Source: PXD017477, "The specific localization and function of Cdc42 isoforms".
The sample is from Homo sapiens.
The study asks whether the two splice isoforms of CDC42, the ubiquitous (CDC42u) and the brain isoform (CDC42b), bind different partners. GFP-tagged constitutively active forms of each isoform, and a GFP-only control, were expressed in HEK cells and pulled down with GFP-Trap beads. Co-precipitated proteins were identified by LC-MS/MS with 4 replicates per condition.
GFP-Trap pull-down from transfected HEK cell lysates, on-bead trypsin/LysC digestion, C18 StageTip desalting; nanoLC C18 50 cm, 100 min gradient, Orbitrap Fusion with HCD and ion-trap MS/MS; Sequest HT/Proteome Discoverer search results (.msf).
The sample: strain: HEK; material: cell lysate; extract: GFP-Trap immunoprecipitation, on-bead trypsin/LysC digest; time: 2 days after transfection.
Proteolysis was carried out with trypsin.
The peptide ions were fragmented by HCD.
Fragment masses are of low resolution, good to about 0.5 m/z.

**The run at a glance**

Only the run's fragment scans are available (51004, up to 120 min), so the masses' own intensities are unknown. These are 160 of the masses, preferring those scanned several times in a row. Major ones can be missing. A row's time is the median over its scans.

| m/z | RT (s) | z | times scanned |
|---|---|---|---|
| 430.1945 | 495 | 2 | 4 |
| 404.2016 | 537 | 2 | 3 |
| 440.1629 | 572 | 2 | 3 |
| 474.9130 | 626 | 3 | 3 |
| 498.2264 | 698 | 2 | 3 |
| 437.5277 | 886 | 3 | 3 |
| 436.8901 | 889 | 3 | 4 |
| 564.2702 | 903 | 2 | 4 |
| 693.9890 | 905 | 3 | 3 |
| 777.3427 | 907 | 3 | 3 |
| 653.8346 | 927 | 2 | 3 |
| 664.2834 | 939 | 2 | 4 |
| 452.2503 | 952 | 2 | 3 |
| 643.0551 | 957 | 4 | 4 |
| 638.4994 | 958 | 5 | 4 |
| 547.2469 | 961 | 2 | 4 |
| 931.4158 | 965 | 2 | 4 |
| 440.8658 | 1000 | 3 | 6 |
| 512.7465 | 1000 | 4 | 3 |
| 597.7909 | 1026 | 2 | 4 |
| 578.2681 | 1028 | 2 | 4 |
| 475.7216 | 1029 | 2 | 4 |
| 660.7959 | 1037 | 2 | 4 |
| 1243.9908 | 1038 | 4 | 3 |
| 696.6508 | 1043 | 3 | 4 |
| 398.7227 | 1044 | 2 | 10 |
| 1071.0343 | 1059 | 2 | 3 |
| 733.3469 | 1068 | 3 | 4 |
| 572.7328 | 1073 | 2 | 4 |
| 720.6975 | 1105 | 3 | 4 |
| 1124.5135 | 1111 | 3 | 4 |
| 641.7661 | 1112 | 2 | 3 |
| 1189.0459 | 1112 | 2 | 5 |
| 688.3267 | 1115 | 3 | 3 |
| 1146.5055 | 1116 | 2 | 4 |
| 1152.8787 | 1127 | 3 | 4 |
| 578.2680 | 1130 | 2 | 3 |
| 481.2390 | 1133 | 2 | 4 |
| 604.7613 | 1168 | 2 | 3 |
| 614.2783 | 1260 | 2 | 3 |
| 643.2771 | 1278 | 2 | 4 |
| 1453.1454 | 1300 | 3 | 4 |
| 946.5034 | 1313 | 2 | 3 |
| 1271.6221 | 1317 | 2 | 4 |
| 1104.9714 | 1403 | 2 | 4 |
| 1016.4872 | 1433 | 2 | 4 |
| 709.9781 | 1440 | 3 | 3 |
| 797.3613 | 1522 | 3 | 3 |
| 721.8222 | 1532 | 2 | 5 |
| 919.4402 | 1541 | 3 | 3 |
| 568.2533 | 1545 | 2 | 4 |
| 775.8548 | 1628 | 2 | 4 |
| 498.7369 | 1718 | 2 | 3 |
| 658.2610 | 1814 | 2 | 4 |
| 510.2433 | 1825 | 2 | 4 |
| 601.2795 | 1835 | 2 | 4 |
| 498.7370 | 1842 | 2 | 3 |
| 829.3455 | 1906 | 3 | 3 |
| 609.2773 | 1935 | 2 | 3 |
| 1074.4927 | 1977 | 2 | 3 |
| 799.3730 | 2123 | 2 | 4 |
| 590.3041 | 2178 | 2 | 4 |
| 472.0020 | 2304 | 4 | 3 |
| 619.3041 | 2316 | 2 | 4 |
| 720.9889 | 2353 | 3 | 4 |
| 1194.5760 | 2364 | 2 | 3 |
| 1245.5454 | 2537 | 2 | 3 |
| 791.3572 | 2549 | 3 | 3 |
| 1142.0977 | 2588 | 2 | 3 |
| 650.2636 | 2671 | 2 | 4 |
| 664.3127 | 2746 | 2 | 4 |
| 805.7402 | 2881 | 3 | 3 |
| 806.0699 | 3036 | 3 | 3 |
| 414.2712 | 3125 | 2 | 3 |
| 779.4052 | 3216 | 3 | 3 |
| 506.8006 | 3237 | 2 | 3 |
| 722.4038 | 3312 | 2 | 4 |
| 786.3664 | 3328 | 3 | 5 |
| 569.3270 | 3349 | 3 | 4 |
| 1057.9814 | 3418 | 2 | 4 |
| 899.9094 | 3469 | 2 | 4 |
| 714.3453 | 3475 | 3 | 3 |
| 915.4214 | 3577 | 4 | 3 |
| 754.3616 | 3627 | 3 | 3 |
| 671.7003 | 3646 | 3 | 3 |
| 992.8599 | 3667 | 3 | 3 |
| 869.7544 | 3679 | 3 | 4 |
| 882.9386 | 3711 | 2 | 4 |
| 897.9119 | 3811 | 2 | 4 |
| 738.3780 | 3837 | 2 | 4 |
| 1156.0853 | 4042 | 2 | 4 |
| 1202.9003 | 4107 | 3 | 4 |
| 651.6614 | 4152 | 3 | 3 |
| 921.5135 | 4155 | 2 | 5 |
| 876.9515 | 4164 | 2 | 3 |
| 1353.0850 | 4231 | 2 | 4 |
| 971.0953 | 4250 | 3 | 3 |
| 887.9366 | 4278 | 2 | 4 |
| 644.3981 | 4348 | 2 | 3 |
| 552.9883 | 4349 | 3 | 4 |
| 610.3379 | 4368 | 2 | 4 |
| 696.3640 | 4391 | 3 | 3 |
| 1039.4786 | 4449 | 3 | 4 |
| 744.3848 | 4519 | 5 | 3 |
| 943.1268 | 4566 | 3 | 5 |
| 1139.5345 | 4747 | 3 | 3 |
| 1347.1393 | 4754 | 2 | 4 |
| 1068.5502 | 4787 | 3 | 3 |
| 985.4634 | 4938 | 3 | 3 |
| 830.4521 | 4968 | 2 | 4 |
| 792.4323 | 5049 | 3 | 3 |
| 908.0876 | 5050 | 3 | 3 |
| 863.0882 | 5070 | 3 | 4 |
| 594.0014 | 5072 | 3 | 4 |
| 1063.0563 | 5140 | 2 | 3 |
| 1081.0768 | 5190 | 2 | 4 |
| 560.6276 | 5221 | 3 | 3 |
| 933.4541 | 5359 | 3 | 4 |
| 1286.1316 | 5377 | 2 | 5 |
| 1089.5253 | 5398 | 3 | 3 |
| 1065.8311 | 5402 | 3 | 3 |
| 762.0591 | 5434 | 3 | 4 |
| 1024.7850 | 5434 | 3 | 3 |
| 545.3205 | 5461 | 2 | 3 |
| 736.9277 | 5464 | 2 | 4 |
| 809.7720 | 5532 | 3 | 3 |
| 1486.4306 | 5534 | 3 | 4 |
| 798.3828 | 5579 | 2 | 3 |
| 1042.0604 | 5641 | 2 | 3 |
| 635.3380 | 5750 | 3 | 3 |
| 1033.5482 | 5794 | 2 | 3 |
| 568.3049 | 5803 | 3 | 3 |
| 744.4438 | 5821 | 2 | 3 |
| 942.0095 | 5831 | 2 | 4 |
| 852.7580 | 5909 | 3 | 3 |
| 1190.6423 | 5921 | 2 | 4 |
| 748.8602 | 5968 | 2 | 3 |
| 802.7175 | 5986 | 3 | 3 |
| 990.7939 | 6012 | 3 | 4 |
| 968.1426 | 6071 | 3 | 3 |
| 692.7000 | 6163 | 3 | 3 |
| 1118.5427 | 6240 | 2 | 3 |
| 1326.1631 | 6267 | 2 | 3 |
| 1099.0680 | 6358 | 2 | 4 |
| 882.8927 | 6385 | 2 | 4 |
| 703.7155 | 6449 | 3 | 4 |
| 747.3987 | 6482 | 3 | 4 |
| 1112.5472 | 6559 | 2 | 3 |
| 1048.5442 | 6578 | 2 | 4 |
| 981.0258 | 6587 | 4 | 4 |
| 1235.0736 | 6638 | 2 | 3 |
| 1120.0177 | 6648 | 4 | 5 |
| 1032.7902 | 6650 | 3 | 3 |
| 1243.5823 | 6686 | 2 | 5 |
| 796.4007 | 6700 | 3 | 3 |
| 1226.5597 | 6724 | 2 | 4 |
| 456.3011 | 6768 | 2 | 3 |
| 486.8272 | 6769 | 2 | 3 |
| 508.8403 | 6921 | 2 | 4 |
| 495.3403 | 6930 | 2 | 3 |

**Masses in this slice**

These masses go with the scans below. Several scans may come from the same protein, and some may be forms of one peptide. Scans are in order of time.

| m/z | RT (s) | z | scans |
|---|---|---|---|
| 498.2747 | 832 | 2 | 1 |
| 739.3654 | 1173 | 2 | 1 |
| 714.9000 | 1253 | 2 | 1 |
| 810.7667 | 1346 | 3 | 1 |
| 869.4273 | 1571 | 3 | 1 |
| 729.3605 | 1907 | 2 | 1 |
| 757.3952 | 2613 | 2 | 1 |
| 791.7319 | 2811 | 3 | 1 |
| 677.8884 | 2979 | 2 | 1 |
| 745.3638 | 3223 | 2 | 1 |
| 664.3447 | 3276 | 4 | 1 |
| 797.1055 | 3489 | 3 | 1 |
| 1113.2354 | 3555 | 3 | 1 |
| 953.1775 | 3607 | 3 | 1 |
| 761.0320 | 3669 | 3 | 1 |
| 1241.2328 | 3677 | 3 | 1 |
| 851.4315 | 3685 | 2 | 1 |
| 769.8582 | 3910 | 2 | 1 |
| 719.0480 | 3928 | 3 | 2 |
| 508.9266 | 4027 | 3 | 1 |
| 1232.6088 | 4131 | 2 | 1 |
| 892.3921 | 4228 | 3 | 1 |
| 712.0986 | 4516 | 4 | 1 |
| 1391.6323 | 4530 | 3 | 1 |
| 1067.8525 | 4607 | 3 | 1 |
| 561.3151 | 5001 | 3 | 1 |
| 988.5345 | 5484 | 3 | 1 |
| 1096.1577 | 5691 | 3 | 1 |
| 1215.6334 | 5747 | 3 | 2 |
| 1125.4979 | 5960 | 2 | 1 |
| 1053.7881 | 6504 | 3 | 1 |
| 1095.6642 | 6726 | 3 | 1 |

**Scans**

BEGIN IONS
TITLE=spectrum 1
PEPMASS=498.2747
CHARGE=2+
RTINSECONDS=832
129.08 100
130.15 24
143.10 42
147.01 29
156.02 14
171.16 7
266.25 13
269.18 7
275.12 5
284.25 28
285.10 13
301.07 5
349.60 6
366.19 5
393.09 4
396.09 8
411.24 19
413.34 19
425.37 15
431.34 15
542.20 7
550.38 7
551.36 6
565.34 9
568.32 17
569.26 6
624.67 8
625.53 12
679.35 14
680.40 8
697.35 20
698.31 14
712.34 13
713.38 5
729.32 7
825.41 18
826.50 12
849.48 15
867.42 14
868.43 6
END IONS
Peak annotations:
129.08 → y1-H2O
143.10 → a2
147.01 → y1
284.25 → y2
697.35 → y5
411.24 → b4-NH3
413.34 → y3-H2O or y6²⁺
825.41 → y6
568.32 → y4
425.37 → b7²⁺
431.34 → y3
849.48 → b7
679.35 → y5-H2O
712.34 → b6
266.25 → y2-H2O
826.50 → y6 13C
565.34 → b5
171.16 → b2
550.38 → y4-H2O
569.26 → y4 13C
713.38 → b6 13C
Ranking:
#1 GLKEHFHK 99%
From: Exocyst complex component 7 (EXOC7, Q9UPT5)

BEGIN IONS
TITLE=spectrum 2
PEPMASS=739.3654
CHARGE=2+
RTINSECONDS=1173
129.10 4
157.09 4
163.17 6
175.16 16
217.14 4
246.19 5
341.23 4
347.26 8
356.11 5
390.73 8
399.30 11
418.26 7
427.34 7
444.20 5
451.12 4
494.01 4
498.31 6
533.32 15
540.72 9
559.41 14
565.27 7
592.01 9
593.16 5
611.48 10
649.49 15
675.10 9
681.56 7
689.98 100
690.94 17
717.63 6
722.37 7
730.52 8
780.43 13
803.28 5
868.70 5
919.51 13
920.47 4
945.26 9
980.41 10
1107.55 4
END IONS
Peak annotations:
175.16 → y1
533.32 → y5
559.41 → b5
919.51 → y9
730.52 → prec-H2O²⁺
347.26 → y3
427.34 → b4-NH3
444.20 → b4
157.09 → y1-H2O
920.47 → y9 13C
Ranking:
#1 ARSEDTGLDSVATR 90%
From: Ubiquitin carboxyl-terminal hydrolase 19 (USP19, O94966)

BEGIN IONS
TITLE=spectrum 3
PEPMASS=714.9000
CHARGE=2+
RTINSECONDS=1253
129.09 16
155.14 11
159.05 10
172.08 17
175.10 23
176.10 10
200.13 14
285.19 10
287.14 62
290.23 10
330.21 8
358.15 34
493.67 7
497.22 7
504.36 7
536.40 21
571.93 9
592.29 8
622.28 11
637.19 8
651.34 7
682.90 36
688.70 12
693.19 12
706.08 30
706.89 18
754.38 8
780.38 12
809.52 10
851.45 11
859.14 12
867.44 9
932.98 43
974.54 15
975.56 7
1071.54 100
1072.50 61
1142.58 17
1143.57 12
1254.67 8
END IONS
Peak annotations:
1071.54 → y9
287.14 → b3
1072.50 → y9 13C
358.15 → b4
706.08 → prec-H2O²⁺
175.10 → y1
536.40 → y9²⁺
1142.58 → y10
1143.57 → y10 13C
571.93 → y10²⁺
1254.67 → b12
330.21 → a4
651.34 → y12²⁺
Ranking:
#1 QSAALTNIERGLR 75%
From: Angiopoietin-4 (ANGPT4, Q9Y264), if the peptide is right

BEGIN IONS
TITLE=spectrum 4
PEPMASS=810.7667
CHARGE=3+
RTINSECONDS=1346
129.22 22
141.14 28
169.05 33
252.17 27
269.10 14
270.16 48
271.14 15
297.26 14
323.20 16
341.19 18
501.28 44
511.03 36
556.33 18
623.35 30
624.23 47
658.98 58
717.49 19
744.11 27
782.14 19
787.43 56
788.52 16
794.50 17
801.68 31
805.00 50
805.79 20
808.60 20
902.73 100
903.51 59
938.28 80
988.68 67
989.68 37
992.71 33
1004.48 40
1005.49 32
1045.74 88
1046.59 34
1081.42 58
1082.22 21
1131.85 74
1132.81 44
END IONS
Peak annotations:
902.73 → y17²⁺
1045.74 → y20²⁺
938.28 → y18²⁺
1131.85 → y22²⁺
988.68 → y19²⁺
1081.42 → y21²⁺
658.98 → y12²⁺
787.43 → y23³⁺ or a9
805.00 → prec-H2O³⁺
270.16 → b3
511.03 → y9²⁺
169.05 → b2
141.14 → a2
744.11 → y14²⁺
252.17 → b3-H2O
808.60 → y15²⁺
556.33 → b6
341.19 → b4
323.20 → b4-H2O
Ranking:
#1 APTANTASTEGLPAKPGSHTLRPR 90%
From: Serine/threonine-protein kinase MRCK gamma (CDC42BPG, Q6DT37)

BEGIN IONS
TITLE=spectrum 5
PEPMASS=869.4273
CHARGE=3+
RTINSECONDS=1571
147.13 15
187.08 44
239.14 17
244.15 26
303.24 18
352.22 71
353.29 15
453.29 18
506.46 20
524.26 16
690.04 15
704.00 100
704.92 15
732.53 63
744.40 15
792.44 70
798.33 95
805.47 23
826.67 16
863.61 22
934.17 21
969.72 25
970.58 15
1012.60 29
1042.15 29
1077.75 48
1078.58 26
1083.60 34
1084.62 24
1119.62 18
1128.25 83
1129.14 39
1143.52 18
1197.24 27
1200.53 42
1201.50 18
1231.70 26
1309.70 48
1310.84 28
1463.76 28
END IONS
Peak annotations:
704.00 → y13²⁺
798.33 → y15²⁺ or y23³⁺
1128.25 → y22²⁺
352.22 → b3
732.53 → y14²⁺
1309.70 → y12
1077.75 → y21²⁺
187.08 → a2
1200.53 → b12
1083.60 → y10
1042.15 → y20²⁺
1012.60 → b10
1310.84 → y12 13C
1463.76 → y14
969.72 → y8
1084.62 → y10 13C
863.61 → prec-H2O³⁺
934.17 → y18²⁺
303.24 → y2
453.29 → b4
1201.50 → b12 13C
1143.52 → b11
826.67 → y16²⁺
524.26 → b5
147.13 → y1
353.29 → b3 13C
970.58 → y8 13C
744.40 → y6
Ranking:
#1 TIHTASETNGMGPPEGGPQEAQLRK 99%
From: Serine/threonine-protein kinase MRCK gamma (CDC42BPG, Q6DT37)

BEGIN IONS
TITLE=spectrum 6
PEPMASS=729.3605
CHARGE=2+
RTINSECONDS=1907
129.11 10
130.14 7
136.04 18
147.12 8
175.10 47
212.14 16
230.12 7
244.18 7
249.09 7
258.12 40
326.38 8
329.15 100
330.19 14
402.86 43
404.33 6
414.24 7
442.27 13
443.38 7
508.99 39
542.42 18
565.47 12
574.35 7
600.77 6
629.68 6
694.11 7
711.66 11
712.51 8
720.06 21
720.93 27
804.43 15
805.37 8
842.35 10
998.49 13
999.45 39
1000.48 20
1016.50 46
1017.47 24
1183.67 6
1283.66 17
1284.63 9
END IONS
Peak annotations:
329.15 → b3
175.10 → y1
1016.50 → y8
402.86 → y6²⁺
258.12 → b2
508.99 → y8²⁺
999.45 → y8-NH3
1017.47 → y8 13C
1000.48 → y8-NH3 13C
1283.66 → b11
804.43 → y6
998.49 → y8-H2O
442.27 → b4
565.47 → y9²⁺
1284.63 → b11 13C
805.37 → y6 13C
414.24 → a4
230.12 → a2
694.11 → y11²⁺
574.35 → y4
1183.67 → y10-NH3
600.77 → y10²⁺
Ranking:
#1 AWAIPDTEQRDR 99%
From: Exocyst complex component 7 (EXOC7, Q9UPT5)

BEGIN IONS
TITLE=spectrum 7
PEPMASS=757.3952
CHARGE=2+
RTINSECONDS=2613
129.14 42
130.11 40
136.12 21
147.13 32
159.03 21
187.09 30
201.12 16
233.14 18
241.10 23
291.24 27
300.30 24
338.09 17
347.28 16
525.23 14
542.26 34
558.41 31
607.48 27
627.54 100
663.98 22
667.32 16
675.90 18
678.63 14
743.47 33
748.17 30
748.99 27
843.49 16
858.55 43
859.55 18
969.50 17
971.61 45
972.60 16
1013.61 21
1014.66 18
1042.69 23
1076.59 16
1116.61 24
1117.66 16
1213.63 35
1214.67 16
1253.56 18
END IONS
Peak annotations:
627.54 → y12²⁺
129.14 → y1-H2O
147.13 → y1
748.17 → prec-H2O²⁺
1116.61 → y11
1013.61 → y10
675.90 → y13²⁺
1253.56 → y12
233.14 → a2
843.49 → y8
347.28 → y3
1117.66 → y11 13C
Ranking:
#1 YPHCAVNGLLVAEK 90%
From: ER membrane protein complex subunit 8 (EMC8, O43402)

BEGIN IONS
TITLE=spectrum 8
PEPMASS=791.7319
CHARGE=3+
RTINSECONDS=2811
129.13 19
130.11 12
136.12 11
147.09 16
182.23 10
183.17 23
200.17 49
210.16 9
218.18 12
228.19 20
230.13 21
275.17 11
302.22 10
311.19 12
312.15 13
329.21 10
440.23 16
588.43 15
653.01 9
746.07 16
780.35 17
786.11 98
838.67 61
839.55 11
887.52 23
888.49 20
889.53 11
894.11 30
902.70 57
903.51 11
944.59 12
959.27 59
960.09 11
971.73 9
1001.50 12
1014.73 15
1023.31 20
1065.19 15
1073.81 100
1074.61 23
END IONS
Peak annotations:
1073.81 → y18²⁺
786.11 → prec-H2O³⁺
838.67 → y14²⁺
959.27 → y16²⁺
902.70 → y15²⁺
200.17 → a2 or y2-H2O
228.19 → b2
1023.31 → y17²⁺
129.13 → y1-H2O
440.23 → b4-NH3
147.09 → y1
746.07 → y12²⁺
1014.73 → b17²⁺
588.43 → y10²⁺
312.15 → b3-NH3
311.19 → b3-H2O
218.18 → y2
329.21 → b3
210.16 → b2-H2O
653.01 → y11²⁺
Ranking:
#1 QVTQLQGQWEQRLEESSQAK 99%
From: Serine/threonine-protein kinase MRCK gamma (CDC42BPG, Q6DT37)

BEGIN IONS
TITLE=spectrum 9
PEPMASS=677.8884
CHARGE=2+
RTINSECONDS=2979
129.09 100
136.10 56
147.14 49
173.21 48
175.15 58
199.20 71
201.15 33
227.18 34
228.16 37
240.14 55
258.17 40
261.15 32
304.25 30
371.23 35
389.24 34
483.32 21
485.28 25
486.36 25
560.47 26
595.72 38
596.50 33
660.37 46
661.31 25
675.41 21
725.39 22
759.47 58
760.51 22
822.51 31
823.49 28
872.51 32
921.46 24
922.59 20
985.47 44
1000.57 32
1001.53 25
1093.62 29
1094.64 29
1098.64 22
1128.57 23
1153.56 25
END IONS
Peak annotations:
199.20 → a2
759.47 → y6
175.15 → y1
660.37 → y5
227.18 → b2
1000.57 → y8
872.51 → y7
304.25 → y2
661.31 → y5 13C
1001.53 → y8 13C
1128.57 → y9
760.51 → y6 13C
483.32 → b4
Ranking:
#1 ILQQIVLQDER 99%
From: Disheveled-associated activator of morphogenesis 2 (DAAM2, Q86T65)

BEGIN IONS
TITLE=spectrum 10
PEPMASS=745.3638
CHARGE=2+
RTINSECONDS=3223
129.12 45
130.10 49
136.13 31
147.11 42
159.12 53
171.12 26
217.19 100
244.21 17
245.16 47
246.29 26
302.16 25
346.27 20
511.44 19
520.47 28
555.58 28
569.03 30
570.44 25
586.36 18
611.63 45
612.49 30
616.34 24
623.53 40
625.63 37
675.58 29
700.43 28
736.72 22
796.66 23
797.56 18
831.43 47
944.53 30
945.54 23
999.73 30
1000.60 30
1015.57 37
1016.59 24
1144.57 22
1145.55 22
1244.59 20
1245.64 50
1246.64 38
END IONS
Peak annotations:
217.19 → a2
1245.64 → y11
130.10 → y1-NH3
831.43 → y7
245.16 → b2
129.12 → y1-H2O
147.11 → y1
623.53 → y11²⁺
1246.64 → y11 13C
1015.57 → y9
944.53 → y8
700.43 → y6
1016.59 → y9 13C
945.54 → y8 13C
736.72 → prec-H2O²⁺
1145.55 → b10
1144.57 → y10
1244.59 → b11
346.27 → b3
Ranking:
#1 MLTEAIMHDCVVK 90%
From: Eukaryotic translation initiation factor 4 gamma 1 (EIF4G1, Q04637) (or a close relative)

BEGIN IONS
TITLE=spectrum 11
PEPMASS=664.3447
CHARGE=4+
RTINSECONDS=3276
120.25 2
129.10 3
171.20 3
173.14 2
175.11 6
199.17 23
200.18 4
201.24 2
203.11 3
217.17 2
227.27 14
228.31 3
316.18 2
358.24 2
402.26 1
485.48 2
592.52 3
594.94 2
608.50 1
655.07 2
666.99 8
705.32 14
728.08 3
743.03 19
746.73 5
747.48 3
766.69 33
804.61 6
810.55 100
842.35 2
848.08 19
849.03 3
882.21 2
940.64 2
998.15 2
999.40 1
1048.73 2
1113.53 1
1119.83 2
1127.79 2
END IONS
Peak annotations:
810.55 → y21³⁺
766.69 → y20³⁺
199.17 → a2
743.03 → y19³⁺
848.08 → y22³⁺
227.27 → b2
705.32 → y18³⁺
666.99 → y17³⁺
175.11 → y1
747.48 → y6
358.24 → b3
Ranking:
#1 ILMAIDSELVDRDVVHTSEEARR 99%
From: Exportin-T (XPOT, O43592)

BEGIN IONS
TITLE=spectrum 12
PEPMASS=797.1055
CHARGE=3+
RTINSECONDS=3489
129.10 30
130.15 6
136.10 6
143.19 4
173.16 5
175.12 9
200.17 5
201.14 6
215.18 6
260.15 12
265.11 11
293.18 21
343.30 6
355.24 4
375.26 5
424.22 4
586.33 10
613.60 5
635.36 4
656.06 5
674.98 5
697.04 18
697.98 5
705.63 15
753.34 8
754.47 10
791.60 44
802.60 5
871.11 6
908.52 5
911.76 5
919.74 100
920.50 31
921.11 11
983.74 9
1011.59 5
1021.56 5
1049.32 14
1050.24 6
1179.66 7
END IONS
Peak annotations:
919.74 → y15²⁺
293.18 → b2
1049.32 → y17²⁺
265.11 → a2
754.47 → y18³⁺
983.74 → y16²⁺
175.12 → y1
753.34 → y12²⁺
871.11 → y14²⁺
136.10 → immonium Y
674.98 → y11²⁺
802.60 → y13²⁺
613.60 → y15³⁺
424.22 → b3
Ranking:
#1 EYMKPHVRPIMQELLHIVR 99%
From: Importin-8 (IPO8, O15397)

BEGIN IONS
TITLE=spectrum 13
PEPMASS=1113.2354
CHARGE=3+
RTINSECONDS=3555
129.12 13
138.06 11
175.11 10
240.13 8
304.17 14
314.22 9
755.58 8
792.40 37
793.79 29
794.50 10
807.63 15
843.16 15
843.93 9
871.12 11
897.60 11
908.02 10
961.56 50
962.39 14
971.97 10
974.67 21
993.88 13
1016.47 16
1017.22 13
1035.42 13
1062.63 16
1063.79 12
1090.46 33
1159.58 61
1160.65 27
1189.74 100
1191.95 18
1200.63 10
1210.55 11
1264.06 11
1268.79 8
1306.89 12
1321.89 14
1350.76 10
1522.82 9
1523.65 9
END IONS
Peak annotations:
1159.58 → y10
792.40 → y6
1090.46 → b19²⁺
1160.65 → y10 13C
974.67 → b8
1062.63 → y9
1016.47 → b18²⁺
807.63 → b14²⁺
843.16 → b15²⁺
304.17 → y2
1063.79 → y9 13C
175.11 → y1
1200.63 → b22-H2O²⁺
1522.82 → y13
1523.65 → y13 13C
240.13 → b2-H2O
Ranking:
#1 KEKPLIQHPIDSQVAMSEFPAAQPLYDER 90%
From: Protein diaphanous homolog 2 (DIAPH2, O60879)

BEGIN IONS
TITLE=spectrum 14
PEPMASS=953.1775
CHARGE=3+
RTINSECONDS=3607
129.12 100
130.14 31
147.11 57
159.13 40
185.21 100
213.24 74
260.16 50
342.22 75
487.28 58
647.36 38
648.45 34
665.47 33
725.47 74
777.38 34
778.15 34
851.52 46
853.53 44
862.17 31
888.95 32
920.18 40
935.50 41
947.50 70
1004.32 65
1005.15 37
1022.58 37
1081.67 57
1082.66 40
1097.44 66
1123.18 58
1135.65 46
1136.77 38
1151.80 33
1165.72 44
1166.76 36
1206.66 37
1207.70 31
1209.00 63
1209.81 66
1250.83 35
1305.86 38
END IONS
Peak annotations:
185.21 → a2
129.12 → y1-H2O
342.22 → b3
213.24 → b2
725.47 → y7
947.50 → prec-H2O³⁺
1097.44 → y20²⁺
1004.32 → y19²⁺
1209.00 → y22²⁺
487.28 → y5
1081.67 → y10
147.11 → y1
260.16 → y2
1135.65 → b10 or b20²⁺
851.52 → b7
1165.72 → y21²⁺
853.53 → y8
159.13 → immonium W
920.18 → y25³⁺
1082.66 → y10 13C
647.36 → b6-H2O
1305.86 → b12
1206.66 → b11
1022.58 → b9
777.38 → y14²⁺ or y21³⁺
665.47 → b6
888.95 → b16²⁺
1207.70 → b11 13C
862.17 → y16²⁺
Ranking:
#1 VIEVSHWGNIAVEENVDLKHTGAVLK 99%
From: Dolichyl-diphosphooligosaccharide--protein glycosyltransferase subunit 1 (RPN1, P04843)

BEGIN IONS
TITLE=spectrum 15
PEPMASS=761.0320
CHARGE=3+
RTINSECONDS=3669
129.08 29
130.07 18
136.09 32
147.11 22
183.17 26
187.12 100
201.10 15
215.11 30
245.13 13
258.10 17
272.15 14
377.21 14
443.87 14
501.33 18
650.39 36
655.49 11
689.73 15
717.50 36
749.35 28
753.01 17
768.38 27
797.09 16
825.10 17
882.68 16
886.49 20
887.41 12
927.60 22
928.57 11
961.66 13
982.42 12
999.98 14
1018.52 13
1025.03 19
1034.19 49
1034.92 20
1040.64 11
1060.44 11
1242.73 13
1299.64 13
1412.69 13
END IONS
Peak annotations:
187.12 → a2
1034.19 → y18²⁺
650.39 → y6 or y11²⁺
136.09 → immonium Y
215.11 → b2
129.08 → y1-H2O
749.35 → y7
147.11 → y1
886.49 → y8
1025.03 → y18-H2O²⁺
258.10 → y2-H2O
825.10 → y14²⁺
882.68 → y15²⁺
377.21 → y3
443.87 → y8²⁺
1299.64 → y11
1412.69 → y12
887.41 → y8 13C
982.42 → b9
Ranking:
#1 TLSCLDHVISYYHVASDTEK 90%
From: Exocyst complex component 7 (EXOC7, Q9UPT5)

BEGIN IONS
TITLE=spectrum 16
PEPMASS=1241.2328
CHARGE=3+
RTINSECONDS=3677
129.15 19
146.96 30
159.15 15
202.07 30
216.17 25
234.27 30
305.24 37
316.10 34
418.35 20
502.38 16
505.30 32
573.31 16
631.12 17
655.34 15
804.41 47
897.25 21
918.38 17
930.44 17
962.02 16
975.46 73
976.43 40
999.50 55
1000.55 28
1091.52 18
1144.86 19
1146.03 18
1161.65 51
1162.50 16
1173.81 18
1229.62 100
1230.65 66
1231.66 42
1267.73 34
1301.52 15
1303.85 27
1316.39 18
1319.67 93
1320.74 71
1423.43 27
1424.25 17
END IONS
Peak annotations:
804.41 → y9
976.43 → y11
305.24 → y3
316.10 → b3
1267.73 → y26²⁺
505.30 → y5
234.27 → y2
146.96 → y1
202.07 → b2
1423.43 → y29²⁺
216.17 → y2-H2O
418.35 → y4
129.15 → y1-H2O
1144.86 → b22²⁺
1316.39 → y27²⁺
1091.52 → b10
631.12 → b5
1162.50 → y12
159.15 → immonium W
Ranking:
#1 NSNWESSASKPVSGWGEGGQNEIGTWGN(deam)GGNASLASK 30%
#2 NSNWESSASKPVSGWGEGGQN(deam)EIGTWGNGGNASLASK 25%
#3 NSNWESSASKPVSGWGEGGQNEIGTWGNGGNASLASK via the M+1 peak 20%
#4 NSNWESSASKPVSGWGEGGQ(deam)NEIGTWGNGGNASLASK 15%
From: Trinucleotide repeat-containing gene 6B protein (TNRC6B, Q9UPQ9)

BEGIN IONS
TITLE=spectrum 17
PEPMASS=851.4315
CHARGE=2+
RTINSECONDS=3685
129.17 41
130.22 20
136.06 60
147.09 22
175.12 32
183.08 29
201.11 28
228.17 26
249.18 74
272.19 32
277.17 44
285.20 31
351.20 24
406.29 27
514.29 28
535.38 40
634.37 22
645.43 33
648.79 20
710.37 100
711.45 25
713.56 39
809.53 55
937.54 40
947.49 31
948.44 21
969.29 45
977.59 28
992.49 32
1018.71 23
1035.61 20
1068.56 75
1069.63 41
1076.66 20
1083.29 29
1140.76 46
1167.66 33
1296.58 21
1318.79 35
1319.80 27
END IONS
Peak annotations:
710.37 → y6
1068.56 → y9
249.18 → a2
809.53 → y7
277.17 → b2
129.17 → y1-H2O
1069.63 → y9 13C
937.54 → y8
713.56 → y12²⁺
1167.66 → y10
992.49 → b8
514.29 → y4
406.29 → b3
711.45 → y6 13C
351.20 → y3
147.09 → y1
634.37 → b5
1296.58 → y11
648.79 → y11²⁺
Ranking:
#1 YLEEVMKVPVYCTK 90%
From: Phosphoacetylglucosamine mutase (PGM3, O95394)

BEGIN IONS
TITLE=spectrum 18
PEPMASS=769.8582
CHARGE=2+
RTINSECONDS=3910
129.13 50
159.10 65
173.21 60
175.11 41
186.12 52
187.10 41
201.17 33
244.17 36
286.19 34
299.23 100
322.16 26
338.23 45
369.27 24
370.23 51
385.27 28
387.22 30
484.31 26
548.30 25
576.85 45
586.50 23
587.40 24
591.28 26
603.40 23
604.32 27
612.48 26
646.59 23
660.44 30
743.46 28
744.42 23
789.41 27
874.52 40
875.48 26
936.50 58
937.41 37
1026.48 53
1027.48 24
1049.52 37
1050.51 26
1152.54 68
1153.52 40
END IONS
Peak annotations:
1152.54 → y9
173.21 → b2
936.50 → y7
576.85 → y9²⁺
175.11 → y1
1153.52 → y9 13C
1049.52 → y8
937.41 → y7 13C
286.19 → b3
660.44 → y5-H2O
387.22 → b4
789.41 → y6-H2O
1050.51 → y8 13C
322.16 → y2
369.27 → b4-H2O
603.40 → b6
Ranking:
#1 GDLTCLEERCPFR 90%
From: ATP-binding cassette sub-family G member 4 (ABCG4, Q9H172)

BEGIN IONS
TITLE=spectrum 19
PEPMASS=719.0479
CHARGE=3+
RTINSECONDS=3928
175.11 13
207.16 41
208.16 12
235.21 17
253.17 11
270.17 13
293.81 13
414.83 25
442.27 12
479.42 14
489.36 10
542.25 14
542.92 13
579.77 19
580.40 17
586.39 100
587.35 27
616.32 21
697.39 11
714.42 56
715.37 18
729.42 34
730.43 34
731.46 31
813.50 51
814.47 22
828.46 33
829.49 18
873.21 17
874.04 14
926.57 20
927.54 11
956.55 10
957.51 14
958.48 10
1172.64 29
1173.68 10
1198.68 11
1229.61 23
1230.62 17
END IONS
Peak annotations: none made
Ranking: unassigned

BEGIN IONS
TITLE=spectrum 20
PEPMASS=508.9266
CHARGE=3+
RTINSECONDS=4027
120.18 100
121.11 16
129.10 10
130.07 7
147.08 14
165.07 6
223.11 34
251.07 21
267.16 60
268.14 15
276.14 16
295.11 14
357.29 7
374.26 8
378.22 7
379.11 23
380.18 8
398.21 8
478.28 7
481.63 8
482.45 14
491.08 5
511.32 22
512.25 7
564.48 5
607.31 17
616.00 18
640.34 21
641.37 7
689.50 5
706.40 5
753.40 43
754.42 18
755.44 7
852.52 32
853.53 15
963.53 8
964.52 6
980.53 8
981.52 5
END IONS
Peak annotations:
120.18 → immonium F
267.16 → a2
753.40 → y6
852.52 → y7
511.32 → y4
640.34 → y5
616.00 → y10²⁺
754.42 → y6 13C
853.53 → y7 13C
147.08 → y1
295.11 → b2
129.10 → y1-H2O
398.21 → b3
963.53 → y8-NH3
374.26 → y3
980.53 → y8
512.25 → y4 13C
357.29 → y3-NH3
641.37 → y5 13C
964.52 → y8-NH3 13C
564.48 → y9²⁺
689.50 → y11²⁺
491.08 → y8²⁺
981.52 → y8 13C
Ranking:
#1 FFCFQVLEHQVK 90%
From: Exportin-T (XPOT, O43592)

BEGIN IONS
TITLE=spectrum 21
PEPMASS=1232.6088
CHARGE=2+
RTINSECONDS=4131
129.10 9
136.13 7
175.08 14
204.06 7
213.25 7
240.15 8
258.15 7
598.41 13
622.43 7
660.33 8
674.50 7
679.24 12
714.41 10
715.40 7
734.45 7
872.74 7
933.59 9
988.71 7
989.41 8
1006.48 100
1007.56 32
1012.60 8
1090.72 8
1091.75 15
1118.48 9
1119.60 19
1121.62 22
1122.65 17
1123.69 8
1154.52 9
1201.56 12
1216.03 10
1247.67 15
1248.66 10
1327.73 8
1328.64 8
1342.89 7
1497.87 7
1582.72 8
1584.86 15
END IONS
Peak annotations: none made
Ranking: no peptide assigned

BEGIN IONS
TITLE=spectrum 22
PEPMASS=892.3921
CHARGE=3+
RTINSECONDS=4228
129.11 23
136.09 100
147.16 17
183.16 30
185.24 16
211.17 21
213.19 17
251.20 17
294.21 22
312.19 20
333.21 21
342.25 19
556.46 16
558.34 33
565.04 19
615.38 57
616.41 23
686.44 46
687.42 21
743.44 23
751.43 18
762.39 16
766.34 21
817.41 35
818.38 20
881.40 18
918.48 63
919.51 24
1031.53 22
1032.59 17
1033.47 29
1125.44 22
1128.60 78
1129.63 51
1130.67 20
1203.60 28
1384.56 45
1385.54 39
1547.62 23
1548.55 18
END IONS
Peak annotations:
136.09 → immonium Y
1128.60 → y10
918.48 → y8
615.38 → y5
1129.63 → y10 13C
686.44 → y6
1384.56 → b12
1385.54 → b12 13C
817.41 → y7
558.34 → y4
919.51 → y8 13C
1547.62 → b13
129.11 → y1-H2O
616.41 → y5 13C
1031.53 → y9
1125.44 → b9
687.42 → y6 13C
766.34 → b6
333.21 → y2
818.38 → y7 13C
565.04 → y10²⁺
881.40 → b7
1548.55 → b13 13C
147.16 → y1
1032.59 → y9 13C
Ranking:
#1 KMTEEFDEDSGDYPLTMAGPQWK 99%
From: Cohesin subunit SA-2 (STAG2, Q8N3U4)

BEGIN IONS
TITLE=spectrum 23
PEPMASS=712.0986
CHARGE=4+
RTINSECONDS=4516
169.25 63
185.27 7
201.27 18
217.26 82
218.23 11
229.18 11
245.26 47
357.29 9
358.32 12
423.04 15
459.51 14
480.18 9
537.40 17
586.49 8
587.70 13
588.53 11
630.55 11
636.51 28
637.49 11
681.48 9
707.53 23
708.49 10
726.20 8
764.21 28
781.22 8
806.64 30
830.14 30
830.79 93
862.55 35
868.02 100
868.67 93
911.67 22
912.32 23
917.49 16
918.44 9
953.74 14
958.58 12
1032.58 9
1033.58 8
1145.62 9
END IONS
Peak annotations:
868.02 → y24³⁺
217.26 → a2
245.26 → b2
862.55 → b24³⁺
806.64 → y22³⁺
830.14 → y23³⁺
636.51 → y6
707.53 → y7
911.67 → y25³⁺
537.40 → y5
423.04 → y8²⁺
358.32 → b3
958.58 → y9
637.49 → y6 13C
708.49 → y7 13C
480.18 → y9²⁺ or y4
781.22 → y15²⁺
Ranking:
#1 LMLAQDEERQASLADCLNHAVGFASR 90%
From: Exportin-T (XPOT, O43592)

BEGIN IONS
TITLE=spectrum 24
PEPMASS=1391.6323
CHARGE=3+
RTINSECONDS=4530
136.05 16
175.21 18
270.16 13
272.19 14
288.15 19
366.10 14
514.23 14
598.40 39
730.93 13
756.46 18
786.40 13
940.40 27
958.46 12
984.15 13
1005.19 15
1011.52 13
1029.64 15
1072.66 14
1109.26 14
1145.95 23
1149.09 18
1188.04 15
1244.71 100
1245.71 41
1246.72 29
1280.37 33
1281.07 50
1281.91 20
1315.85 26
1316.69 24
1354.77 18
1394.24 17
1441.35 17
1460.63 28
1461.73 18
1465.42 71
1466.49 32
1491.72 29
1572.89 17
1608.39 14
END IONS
Peak annotations:
1280.37 → y23²⁺
940.40 → b9-H2O or y16²⁺
1315.85 → y24²⁺
288.15 → y2
175.21 → y1
756.46 → y6
1354.77 → y11
1572.89 → y28²⁺
136.05 → immonium Y
1029.64 → b10
1608.39 → y29²⁺
1072.66 → y29³⁺
514.23 → y4
984.15 → y17²⁺
270.16 → y2-H2O
786.40 → b7
1011.52 → b10-H2O
958.46 → b9
Ranking:
#1 SSYDLGYTAAYTSYAPYGTSSSPANNEPEKEDLEPEIR 90%
From: Homeobox protein DLX-2 (DLX2, Q07687)

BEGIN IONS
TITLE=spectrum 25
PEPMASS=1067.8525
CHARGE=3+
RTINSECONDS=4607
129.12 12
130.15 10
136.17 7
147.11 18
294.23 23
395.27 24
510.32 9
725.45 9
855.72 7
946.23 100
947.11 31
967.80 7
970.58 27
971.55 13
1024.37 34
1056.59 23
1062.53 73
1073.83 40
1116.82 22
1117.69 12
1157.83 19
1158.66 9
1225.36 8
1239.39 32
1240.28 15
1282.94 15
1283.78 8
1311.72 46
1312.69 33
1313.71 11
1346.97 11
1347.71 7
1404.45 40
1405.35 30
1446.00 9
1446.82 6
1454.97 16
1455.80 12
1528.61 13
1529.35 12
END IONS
Peak annotations:
946.23 → y16²⁺
1311.72 → b12
1404.45 → b25²⁺
1073.83 → b19²⁺
1024.37 → b18²⁺
1312.69 → b12 13C
1239.39 → b22²⁺
970.58 → b9
395.27 → y3
1056.59 → y9
294.23 → y2
1116.82 → y19²⁺
1157.83 → b21²⁺
147.11 → y1
1454.97 → b26²⁺
1282.94 → b23²⁺
971.55 → b9 13C
1528.61 → b27²⁺
129.12 → y1-H2O
1346.97 → b24²⁺
510.32 → y4
1446.00 → b26-H2O²⁺
725.45 → y6
136.17 → immonium Y
Ranking:
#1 LGNPTRSEDLLDYGPFRDVPAYSQDTFK 90%
From: Dolichyl-diphosphooligosaccharide--protein glycosyltransferase subunit 1 (RPN1, P04843)

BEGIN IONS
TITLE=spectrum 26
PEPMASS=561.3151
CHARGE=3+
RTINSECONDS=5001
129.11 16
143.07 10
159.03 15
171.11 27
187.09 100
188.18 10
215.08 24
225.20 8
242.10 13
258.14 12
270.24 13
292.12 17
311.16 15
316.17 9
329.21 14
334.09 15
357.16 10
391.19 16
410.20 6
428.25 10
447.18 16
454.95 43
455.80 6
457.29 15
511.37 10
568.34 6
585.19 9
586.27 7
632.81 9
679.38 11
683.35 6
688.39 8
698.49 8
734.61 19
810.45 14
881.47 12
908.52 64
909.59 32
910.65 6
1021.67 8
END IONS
Peak annotations:
187.09 → a2
908.52 → y8
454.95 → y8²⁺
909.59 → y8 13C
215.08 → b2
734.61 → y13²⁺
391.19 → a4
457.29 → y4
511.37 → y9²⁺
632.81 → y11²⁺
585.19 → y5
1021.67 → y9
698.49 → y6
683.35 → y12²⁺
Ranking:
#1 DVCTELLPLIKPQGR 90%
From: Carbonyl reductase [NADPH] 1 (CBR1, P16152)

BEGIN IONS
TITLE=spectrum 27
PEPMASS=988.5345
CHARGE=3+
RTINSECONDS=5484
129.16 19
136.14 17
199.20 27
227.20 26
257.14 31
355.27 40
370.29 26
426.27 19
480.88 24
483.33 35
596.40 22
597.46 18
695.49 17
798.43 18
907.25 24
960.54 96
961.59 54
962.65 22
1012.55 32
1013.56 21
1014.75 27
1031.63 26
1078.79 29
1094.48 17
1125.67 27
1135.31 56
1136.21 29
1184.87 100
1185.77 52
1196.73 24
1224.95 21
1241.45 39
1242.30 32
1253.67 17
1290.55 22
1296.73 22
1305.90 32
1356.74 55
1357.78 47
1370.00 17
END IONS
Peak annotations:
1184.87 → y21²⁺
960.54 → y8
1135.31 → y20²⁺
1356.74 → y12
961.59 → y8 13C
1357.78 → y12 13C
355.27 → b3
1241.45 → y22²⁺
483.33 → b4
1078.79 → y19²⁺
199.20 → a2
1014.75 → y18²⁺
1031.63 → y9
227.20 → b2
480.88 → y8²⁺
596.40 → b5
129.16 → y1-H2O
695.49 → b6
Ranking:
#1 ILQQIVLQDERGVDPDLAPLENFNVK 90%
From: Disheveled-associated activator of morphogenesis 2 (DAAM2, Q86T65)

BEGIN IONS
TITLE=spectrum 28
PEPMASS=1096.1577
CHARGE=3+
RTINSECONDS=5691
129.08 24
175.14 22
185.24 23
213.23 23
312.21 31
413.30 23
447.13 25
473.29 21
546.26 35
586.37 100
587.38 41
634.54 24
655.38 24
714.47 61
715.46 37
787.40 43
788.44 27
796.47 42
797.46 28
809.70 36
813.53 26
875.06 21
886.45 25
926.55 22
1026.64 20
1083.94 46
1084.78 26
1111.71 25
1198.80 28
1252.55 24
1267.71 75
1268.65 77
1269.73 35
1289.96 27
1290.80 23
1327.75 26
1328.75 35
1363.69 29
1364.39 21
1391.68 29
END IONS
Peak annotations:
796.47 → a8
809.70 → b15²⁺
1391.68 → y12
129.08 → y1-H2O
875.06 → b16²⁺
1026.64 → y9
Ranking:
#1 KSDGVHTVETEVGDYMFCFDNTFSTISEK 60%
From: Transmembrane emp24 domain-containing protein 5 (TMED5, Q9Y3A6), if the peptide is right

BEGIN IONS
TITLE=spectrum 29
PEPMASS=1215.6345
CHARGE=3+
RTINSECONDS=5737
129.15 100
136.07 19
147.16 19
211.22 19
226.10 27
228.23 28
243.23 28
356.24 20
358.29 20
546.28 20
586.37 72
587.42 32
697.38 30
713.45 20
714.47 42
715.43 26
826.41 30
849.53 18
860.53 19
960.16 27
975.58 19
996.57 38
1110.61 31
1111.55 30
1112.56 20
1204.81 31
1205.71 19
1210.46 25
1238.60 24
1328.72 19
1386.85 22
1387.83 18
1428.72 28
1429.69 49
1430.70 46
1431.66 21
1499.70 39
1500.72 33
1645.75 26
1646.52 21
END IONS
Peak annotations:
129.15 → y1-H2O
1499.70 → y14
996.57 → y10
1500.72 → y14 13C
1110.61 → y11
697.38 → y7
826.41 → y8
228.23 → b2
1645.75 → y29²⁺
1238.60 → y12
1386.85 → a12
713.45 → b6
356.24 → b3
211.22 → b2-NH3
136.07 → immonium Y
975.58 → b8
147.16 → y1
860.53 → b7
Ranking:
#1 LNKPFLFDTKPLIVQYEVNFQNGIECGGAYVK 90%
From: Calnexin (CANX, P27824)

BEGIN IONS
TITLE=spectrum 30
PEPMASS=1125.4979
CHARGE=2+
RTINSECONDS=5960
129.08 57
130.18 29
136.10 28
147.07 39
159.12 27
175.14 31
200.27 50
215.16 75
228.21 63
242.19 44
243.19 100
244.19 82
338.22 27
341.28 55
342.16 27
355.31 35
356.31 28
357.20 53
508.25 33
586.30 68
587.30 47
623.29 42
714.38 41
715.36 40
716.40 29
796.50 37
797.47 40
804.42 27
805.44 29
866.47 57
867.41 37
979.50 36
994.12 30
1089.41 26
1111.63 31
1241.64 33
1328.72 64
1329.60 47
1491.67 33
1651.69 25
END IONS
Peak annotations:
243.19 → b2
215.16 → a2
1328.72 → y11
228.21 → y2-H2O
866.47 → y7
129.08 → y1-H2O
1329.60 → y11 13C
623.29 → y5
147.07 → y1
867.41 → y7 13C
979.50 → y8
508.25 → y4
1491.67 → y12
1241.64 → y10
136.10 → immonium Y
338.22 → b3-H2O
1651.69 → y14
Ranking:
#1 ELLQDGCYSDFLNEDFDVK 90%
From: Conserved oligomeric Golgi complex subunit 5 (COG5, Q9UP83)

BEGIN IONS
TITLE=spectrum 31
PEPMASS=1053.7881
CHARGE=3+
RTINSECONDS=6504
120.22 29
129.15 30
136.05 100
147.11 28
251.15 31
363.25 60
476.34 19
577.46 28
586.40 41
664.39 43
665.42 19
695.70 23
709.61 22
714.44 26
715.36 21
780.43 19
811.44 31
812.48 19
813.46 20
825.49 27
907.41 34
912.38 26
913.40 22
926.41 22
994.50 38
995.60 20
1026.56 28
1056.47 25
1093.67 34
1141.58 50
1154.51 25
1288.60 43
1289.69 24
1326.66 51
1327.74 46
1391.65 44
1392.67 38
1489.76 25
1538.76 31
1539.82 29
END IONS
Peak annotations:
136.05 → immonium Y
363.25 → y3
1326.66 → b13
1141.58 → y10
1327.74 → b13 13C
1391.65 → y12
664.39 → y6
1288.60 → y11
1392.67 → y12 13C
811.44 → y7
1538.76 → y13
129.15 → y1-H2O
120.22 → immonium F
1539.82 → y13 13C
577.46 → y5
1026.56 → y9
147.11 → y1
825.49 → b8
912.38 → y8
1154.51 → b11
1489.76 → b14
1289.69 → y11 13C
926.41 → b9
476.34 → y4
812.48 → y7 13C
665.42 → y6 13C
Ranking:
#1 SDGVHTVETEVGDYMFCFDNTFSTISEK via the M+1 peak 60%
From: Transmembrane emp24 domain-containing protein 5 (TMED5, Q9Y3A6), if the peptide is right

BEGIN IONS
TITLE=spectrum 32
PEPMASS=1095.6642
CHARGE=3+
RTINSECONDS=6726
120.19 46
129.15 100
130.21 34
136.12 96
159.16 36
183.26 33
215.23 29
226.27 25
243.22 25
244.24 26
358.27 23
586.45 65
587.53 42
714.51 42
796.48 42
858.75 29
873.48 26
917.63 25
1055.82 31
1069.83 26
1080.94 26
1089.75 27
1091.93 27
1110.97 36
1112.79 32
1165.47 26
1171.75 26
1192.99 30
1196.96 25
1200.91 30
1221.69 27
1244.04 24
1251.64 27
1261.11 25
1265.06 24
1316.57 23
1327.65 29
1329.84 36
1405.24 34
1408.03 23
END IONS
Peak annotations: none made
Ranking: unidentified

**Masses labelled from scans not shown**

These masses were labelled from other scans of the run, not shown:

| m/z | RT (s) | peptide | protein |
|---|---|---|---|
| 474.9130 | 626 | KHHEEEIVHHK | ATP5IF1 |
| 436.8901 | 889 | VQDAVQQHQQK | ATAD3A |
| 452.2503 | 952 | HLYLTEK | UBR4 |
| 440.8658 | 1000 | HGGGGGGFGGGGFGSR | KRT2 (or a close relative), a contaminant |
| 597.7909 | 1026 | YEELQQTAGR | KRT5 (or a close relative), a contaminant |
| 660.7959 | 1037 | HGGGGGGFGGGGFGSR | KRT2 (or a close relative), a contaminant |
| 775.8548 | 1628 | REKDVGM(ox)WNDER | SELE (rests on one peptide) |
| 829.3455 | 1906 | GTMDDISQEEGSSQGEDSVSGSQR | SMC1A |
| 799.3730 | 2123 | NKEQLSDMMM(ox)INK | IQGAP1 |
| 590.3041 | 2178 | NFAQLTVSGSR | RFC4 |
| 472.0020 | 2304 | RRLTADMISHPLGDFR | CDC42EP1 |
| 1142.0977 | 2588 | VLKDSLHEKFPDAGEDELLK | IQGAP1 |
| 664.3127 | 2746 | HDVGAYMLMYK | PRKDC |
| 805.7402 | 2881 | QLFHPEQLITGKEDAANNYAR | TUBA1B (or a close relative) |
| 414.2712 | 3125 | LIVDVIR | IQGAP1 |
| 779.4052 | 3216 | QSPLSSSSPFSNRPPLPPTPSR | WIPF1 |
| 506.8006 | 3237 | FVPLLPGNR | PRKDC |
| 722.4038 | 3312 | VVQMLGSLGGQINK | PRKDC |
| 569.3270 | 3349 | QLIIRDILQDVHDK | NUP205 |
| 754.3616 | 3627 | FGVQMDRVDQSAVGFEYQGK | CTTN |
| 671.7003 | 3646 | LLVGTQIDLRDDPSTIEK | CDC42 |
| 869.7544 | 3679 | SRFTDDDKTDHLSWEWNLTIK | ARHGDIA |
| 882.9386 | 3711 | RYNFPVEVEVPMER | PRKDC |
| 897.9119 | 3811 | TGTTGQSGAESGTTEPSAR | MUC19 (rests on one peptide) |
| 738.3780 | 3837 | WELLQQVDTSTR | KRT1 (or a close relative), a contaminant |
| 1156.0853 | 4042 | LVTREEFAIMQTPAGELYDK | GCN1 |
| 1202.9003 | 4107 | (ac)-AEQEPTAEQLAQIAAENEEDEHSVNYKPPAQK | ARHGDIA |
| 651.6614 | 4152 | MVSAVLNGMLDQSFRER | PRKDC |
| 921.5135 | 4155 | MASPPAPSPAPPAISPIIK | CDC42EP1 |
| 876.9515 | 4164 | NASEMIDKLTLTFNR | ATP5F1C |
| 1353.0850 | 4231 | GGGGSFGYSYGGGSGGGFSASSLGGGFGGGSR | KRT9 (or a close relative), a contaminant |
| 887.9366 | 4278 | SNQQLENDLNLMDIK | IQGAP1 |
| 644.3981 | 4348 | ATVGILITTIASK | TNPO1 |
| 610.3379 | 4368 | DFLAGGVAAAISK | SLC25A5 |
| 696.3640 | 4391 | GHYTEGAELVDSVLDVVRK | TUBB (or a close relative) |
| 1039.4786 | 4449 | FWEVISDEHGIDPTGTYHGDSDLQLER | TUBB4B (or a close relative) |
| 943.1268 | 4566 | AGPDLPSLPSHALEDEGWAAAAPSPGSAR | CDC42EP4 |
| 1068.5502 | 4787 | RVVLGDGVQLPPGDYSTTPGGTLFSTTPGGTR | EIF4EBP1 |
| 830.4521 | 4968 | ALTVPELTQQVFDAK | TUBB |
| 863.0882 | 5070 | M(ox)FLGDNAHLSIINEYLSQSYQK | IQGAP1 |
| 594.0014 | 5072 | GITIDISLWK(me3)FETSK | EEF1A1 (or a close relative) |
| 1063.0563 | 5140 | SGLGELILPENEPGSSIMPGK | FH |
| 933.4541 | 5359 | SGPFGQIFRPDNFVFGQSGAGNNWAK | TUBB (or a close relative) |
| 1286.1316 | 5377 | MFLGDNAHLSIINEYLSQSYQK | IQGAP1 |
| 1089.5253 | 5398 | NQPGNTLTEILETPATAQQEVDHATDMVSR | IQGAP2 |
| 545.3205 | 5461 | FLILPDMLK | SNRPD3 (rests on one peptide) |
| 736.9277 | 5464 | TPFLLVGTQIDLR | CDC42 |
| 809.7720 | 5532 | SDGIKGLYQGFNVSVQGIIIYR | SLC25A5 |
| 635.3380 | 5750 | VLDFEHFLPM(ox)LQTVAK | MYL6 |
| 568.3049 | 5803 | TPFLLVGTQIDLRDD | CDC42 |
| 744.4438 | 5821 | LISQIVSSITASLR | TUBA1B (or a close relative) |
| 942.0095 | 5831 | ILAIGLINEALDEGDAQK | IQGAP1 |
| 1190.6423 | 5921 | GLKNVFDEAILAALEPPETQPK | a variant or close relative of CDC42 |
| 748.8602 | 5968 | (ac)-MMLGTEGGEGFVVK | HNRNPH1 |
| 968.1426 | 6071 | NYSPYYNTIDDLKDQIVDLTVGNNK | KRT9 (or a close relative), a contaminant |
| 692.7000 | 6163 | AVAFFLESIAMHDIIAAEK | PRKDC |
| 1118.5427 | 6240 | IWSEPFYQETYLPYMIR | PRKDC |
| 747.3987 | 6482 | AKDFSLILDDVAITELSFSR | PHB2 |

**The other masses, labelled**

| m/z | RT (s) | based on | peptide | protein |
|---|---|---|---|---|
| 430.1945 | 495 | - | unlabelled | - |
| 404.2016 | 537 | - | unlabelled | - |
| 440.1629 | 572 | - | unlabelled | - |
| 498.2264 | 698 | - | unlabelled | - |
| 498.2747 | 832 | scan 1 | GLKEHFHK | EXOC7 |
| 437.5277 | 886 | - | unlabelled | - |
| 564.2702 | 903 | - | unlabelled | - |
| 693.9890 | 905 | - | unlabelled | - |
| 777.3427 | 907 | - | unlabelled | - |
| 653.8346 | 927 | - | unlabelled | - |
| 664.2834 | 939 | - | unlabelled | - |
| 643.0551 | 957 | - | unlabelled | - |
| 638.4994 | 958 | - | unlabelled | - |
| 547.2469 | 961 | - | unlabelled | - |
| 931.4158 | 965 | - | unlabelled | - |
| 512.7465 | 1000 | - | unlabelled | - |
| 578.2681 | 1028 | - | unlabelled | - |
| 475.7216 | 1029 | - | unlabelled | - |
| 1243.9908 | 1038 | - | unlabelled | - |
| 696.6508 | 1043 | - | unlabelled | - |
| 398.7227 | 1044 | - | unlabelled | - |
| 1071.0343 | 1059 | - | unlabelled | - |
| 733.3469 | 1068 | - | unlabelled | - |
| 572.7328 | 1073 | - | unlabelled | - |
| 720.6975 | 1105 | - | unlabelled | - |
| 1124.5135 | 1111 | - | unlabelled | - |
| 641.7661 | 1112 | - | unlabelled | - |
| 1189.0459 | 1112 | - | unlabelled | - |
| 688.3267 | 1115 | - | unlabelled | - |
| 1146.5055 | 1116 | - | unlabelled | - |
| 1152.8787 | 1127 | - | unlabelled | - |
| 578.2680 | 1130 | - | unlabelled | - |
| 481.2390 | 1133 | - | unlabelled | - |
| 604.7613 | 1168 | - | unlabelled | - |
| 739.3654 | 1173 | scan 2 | ARSEDTGLDSVATR | USP19 |
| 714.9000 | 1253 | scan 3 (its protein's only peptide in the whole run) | QSAALTNIERGLR (uncertain) | ANGPT4, if the peptide is right (rests on one peptide) |
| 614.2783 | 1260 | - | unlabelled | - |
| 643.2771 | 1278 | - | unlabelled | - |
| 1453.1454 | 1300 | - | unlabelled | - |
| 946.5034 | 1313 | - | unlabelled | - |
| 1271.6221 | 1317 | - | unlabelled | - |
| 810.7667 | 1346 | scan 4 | APTANTASTEGLPAKPGSHTLRPR | CDC42BPG |
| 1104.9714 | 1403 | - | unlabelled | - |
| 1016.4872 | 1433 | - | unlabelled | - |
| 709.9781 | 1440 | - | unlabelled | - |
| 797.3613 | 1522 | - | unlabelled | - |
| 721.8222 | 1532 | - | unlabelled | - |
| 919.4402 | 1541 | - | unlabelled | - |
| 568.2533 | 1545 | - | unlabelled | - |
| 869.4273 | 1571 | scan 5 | TIHTASETNGMGPPEGGPQEAQLRK | CDC42BPG |
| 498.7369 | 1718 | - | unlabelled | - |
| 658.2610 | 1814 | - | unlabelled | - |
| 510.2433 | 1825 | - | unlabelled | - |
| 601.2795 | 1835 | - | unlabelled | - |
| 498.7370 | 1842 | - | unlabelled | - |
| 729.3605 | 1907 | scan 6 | AWAIPDTEQRDR | EXOC7 |
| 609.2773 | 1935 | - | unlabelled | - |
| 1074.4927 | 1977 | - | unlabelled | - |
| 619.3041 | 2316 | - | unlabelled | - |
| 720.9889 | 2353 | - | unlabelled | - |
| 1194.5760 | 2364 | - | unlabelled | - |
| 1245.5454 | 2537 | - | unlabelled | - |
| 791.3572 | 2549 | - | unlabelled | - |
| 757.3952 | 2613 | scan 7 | YPHCAVNGLLVAEK | EMC8 |
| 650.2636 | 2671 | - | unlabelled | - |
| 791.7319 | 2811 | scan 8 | QVTQLQGQWEQRLEESSQAK | CDC42BPG |
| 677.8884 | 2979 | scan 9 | ILQQIVLQDER | DAAM2 |
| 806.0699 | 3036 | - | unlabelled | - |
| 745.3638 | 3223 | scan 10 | MLTEAIMHDCVVK | EIF4G1 (or a close relative) |
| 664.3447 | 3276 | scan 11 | ILMAIDSELVDRDVVHTSEEARR | XPOT |
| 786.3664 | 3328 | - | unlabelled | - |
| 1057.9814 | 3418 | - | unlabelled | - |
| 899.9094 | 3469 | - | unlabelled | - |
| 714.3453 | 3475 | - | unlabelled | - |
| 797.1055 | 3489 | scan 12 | EYMKPHVRPIMQELLHIVR | IPO8 |
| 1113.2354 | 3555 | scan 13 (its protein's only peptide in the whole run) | KEKPLIQHPIDSQVAMSEFPAAQPLYDER | DIAPH2 (rests on one peptide) |
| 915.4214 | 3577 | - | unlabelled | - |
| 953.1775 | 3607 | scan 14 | VIEVSHWGNIAVEENVDLKHTGAVLK | RPN1 |
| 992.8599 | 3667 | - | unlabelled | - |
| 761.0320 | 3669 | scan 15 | TLSCLDHVISYYHVASDTEK | EXOC7 |
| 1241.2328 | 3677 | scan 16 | NSNWESSASKPVSGWGEGGQNEIGTWGN(deam)GGNASLASK (modification uncertain) | TNRC6B |
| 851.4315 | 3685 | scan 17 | YLEEVMKVPVYCTK | PGM3 |
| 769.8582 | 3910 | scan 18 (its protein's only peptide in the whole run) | GDLTCLEERCPFR | ABCG4 (rests on one peptide) |
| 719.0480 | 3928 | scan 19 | unlabelled | - |
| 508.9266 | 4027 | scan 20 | FFCFQVLEHQVK | XPOT |
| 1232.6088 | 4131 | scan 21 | unlabelled | - |
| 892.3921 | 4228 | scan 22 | KMTEEFDEDSGDYPLTMAGPQWK | STAG2 |
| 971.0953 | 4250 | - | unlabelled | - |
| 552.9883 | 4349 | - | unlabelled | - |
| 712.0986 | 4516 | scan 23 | LMLAQDEERQASLADCLNHAVGFASR | XPOT |
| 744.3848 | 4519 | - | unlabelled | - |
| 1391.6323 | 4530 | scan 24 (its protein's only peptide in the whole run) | SSYDLGYTAAYTSYAPYGTSSSPANNEPEKEDLEPEIR | DLX2 (rests on one peptide) |
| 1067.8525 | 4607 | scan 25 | LGNPTRSEDLLDYGPFRDVPAYSQDTFK | RPN1 |
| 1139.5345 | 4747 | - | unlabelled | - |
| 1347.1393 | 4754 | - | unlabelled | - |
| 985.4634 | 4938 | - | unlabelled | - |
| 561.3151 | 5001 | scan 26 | DVCTELLPLIKPQGR | CBR1 |
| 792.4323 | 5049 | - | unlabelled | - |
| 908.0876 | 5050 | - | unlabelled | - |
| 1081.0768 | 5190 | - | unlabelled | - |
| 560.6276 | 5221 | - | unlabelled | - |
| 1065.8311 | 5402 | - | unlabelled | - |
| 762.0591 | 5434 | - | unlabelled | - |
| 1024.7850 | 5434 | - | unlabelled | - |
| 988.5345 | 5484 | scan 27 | ILQQIVLQDERGVDPDLAPLENFNVK | DAAM2 |
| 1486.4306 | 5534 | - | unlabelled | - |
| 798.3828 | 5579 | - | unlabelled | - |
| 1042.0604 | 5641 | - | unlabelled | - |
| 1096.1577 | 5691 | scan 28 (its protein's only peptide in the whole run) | KSDGVHTVETEVGDYMFCFDNTFSTISEK (uncertain) | TMED5, if the peptide is right (rests on one peptide) |
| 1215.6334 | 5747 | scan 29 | LNKPFLFDTKPLIVQYEVNFQNGIECGGAYVK | CANX |
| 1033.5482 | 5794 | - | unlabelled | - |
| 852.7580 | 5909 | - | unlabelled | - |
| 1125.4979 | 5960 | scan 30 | ELLQDGCYSDFLNEDFDVK | COG5 |
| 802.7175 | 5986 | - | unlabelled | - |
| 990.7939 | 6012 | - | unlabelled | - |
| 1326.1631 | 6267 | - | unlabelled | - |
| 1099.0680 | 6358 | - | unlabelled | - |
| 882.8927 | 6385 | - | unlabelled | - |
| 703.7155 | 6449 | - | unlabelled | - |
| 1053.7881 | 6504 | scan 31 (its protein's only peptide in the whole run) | SDGVHTVETEVGDYMFCFDNTFSTISEK via the M+1 peak (uncertain) | TMED5, if the peptide is right (rests on one peptide) |
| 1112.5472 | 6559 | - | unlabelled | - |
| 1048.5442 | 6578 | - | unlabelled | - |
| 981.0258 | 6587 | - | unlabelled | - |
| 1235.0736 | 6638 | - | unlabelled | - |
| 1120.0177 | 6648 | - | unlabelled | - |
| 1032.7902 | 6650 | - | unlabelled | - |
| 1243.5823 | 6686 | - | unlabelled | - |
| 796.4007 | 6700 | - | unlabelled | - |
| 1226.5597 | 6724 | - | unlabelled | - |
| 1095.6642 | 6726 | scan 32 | unlabelled | - |
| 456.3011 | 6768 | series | likely an ethoxylated polymer, one of a series 44.026 Da apart in neutral mass | - |
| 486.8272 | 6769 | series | likely an ethoxylated polymer, one of a series 44.026 Da apart in neutral mass | - |
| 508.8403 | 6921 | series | likely an ethoxylated polymer, one of a series 44.026 Da apart in neutral mass | - |
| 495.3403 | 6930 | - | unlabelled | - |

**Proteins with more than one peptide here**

- Scans 1, 6 and 15: 3 peptides of Exocyst complex component 7 (EXOC7, Q9UPT5). These scans cover residues 80-99, 233-240 and 672-683 of its 735 residues.
- Scans 4, 5 and 8: 3 peptides of Serine/threonine-protein kinase MRCK gamma (CDC42BPG, Q6DT37). These scans cover residues 567-611 and 861-884 of its 1551 residues.
- Scans 9 and 27: 2 peptides of Disheveled-associated activator of morphogenesis 2 (DAAM2, Q86T65). These scans cover residues 404-429 of its 1068 residues.
- Scans 11, 20 and 23: 3 peptides of Exportin-T (XPOT, O43592). These scans cover residues 54-65, 145-167 and 635-660 of its 962 residues.
- Scans 14 and 25: 2 peptides of Dolichyl-diphosphooligosaccharide--protein glycosyltransferase subunit 1 (RPN1, P04843). These scans cover residues 188-215 and 233-258 of its 607 residues.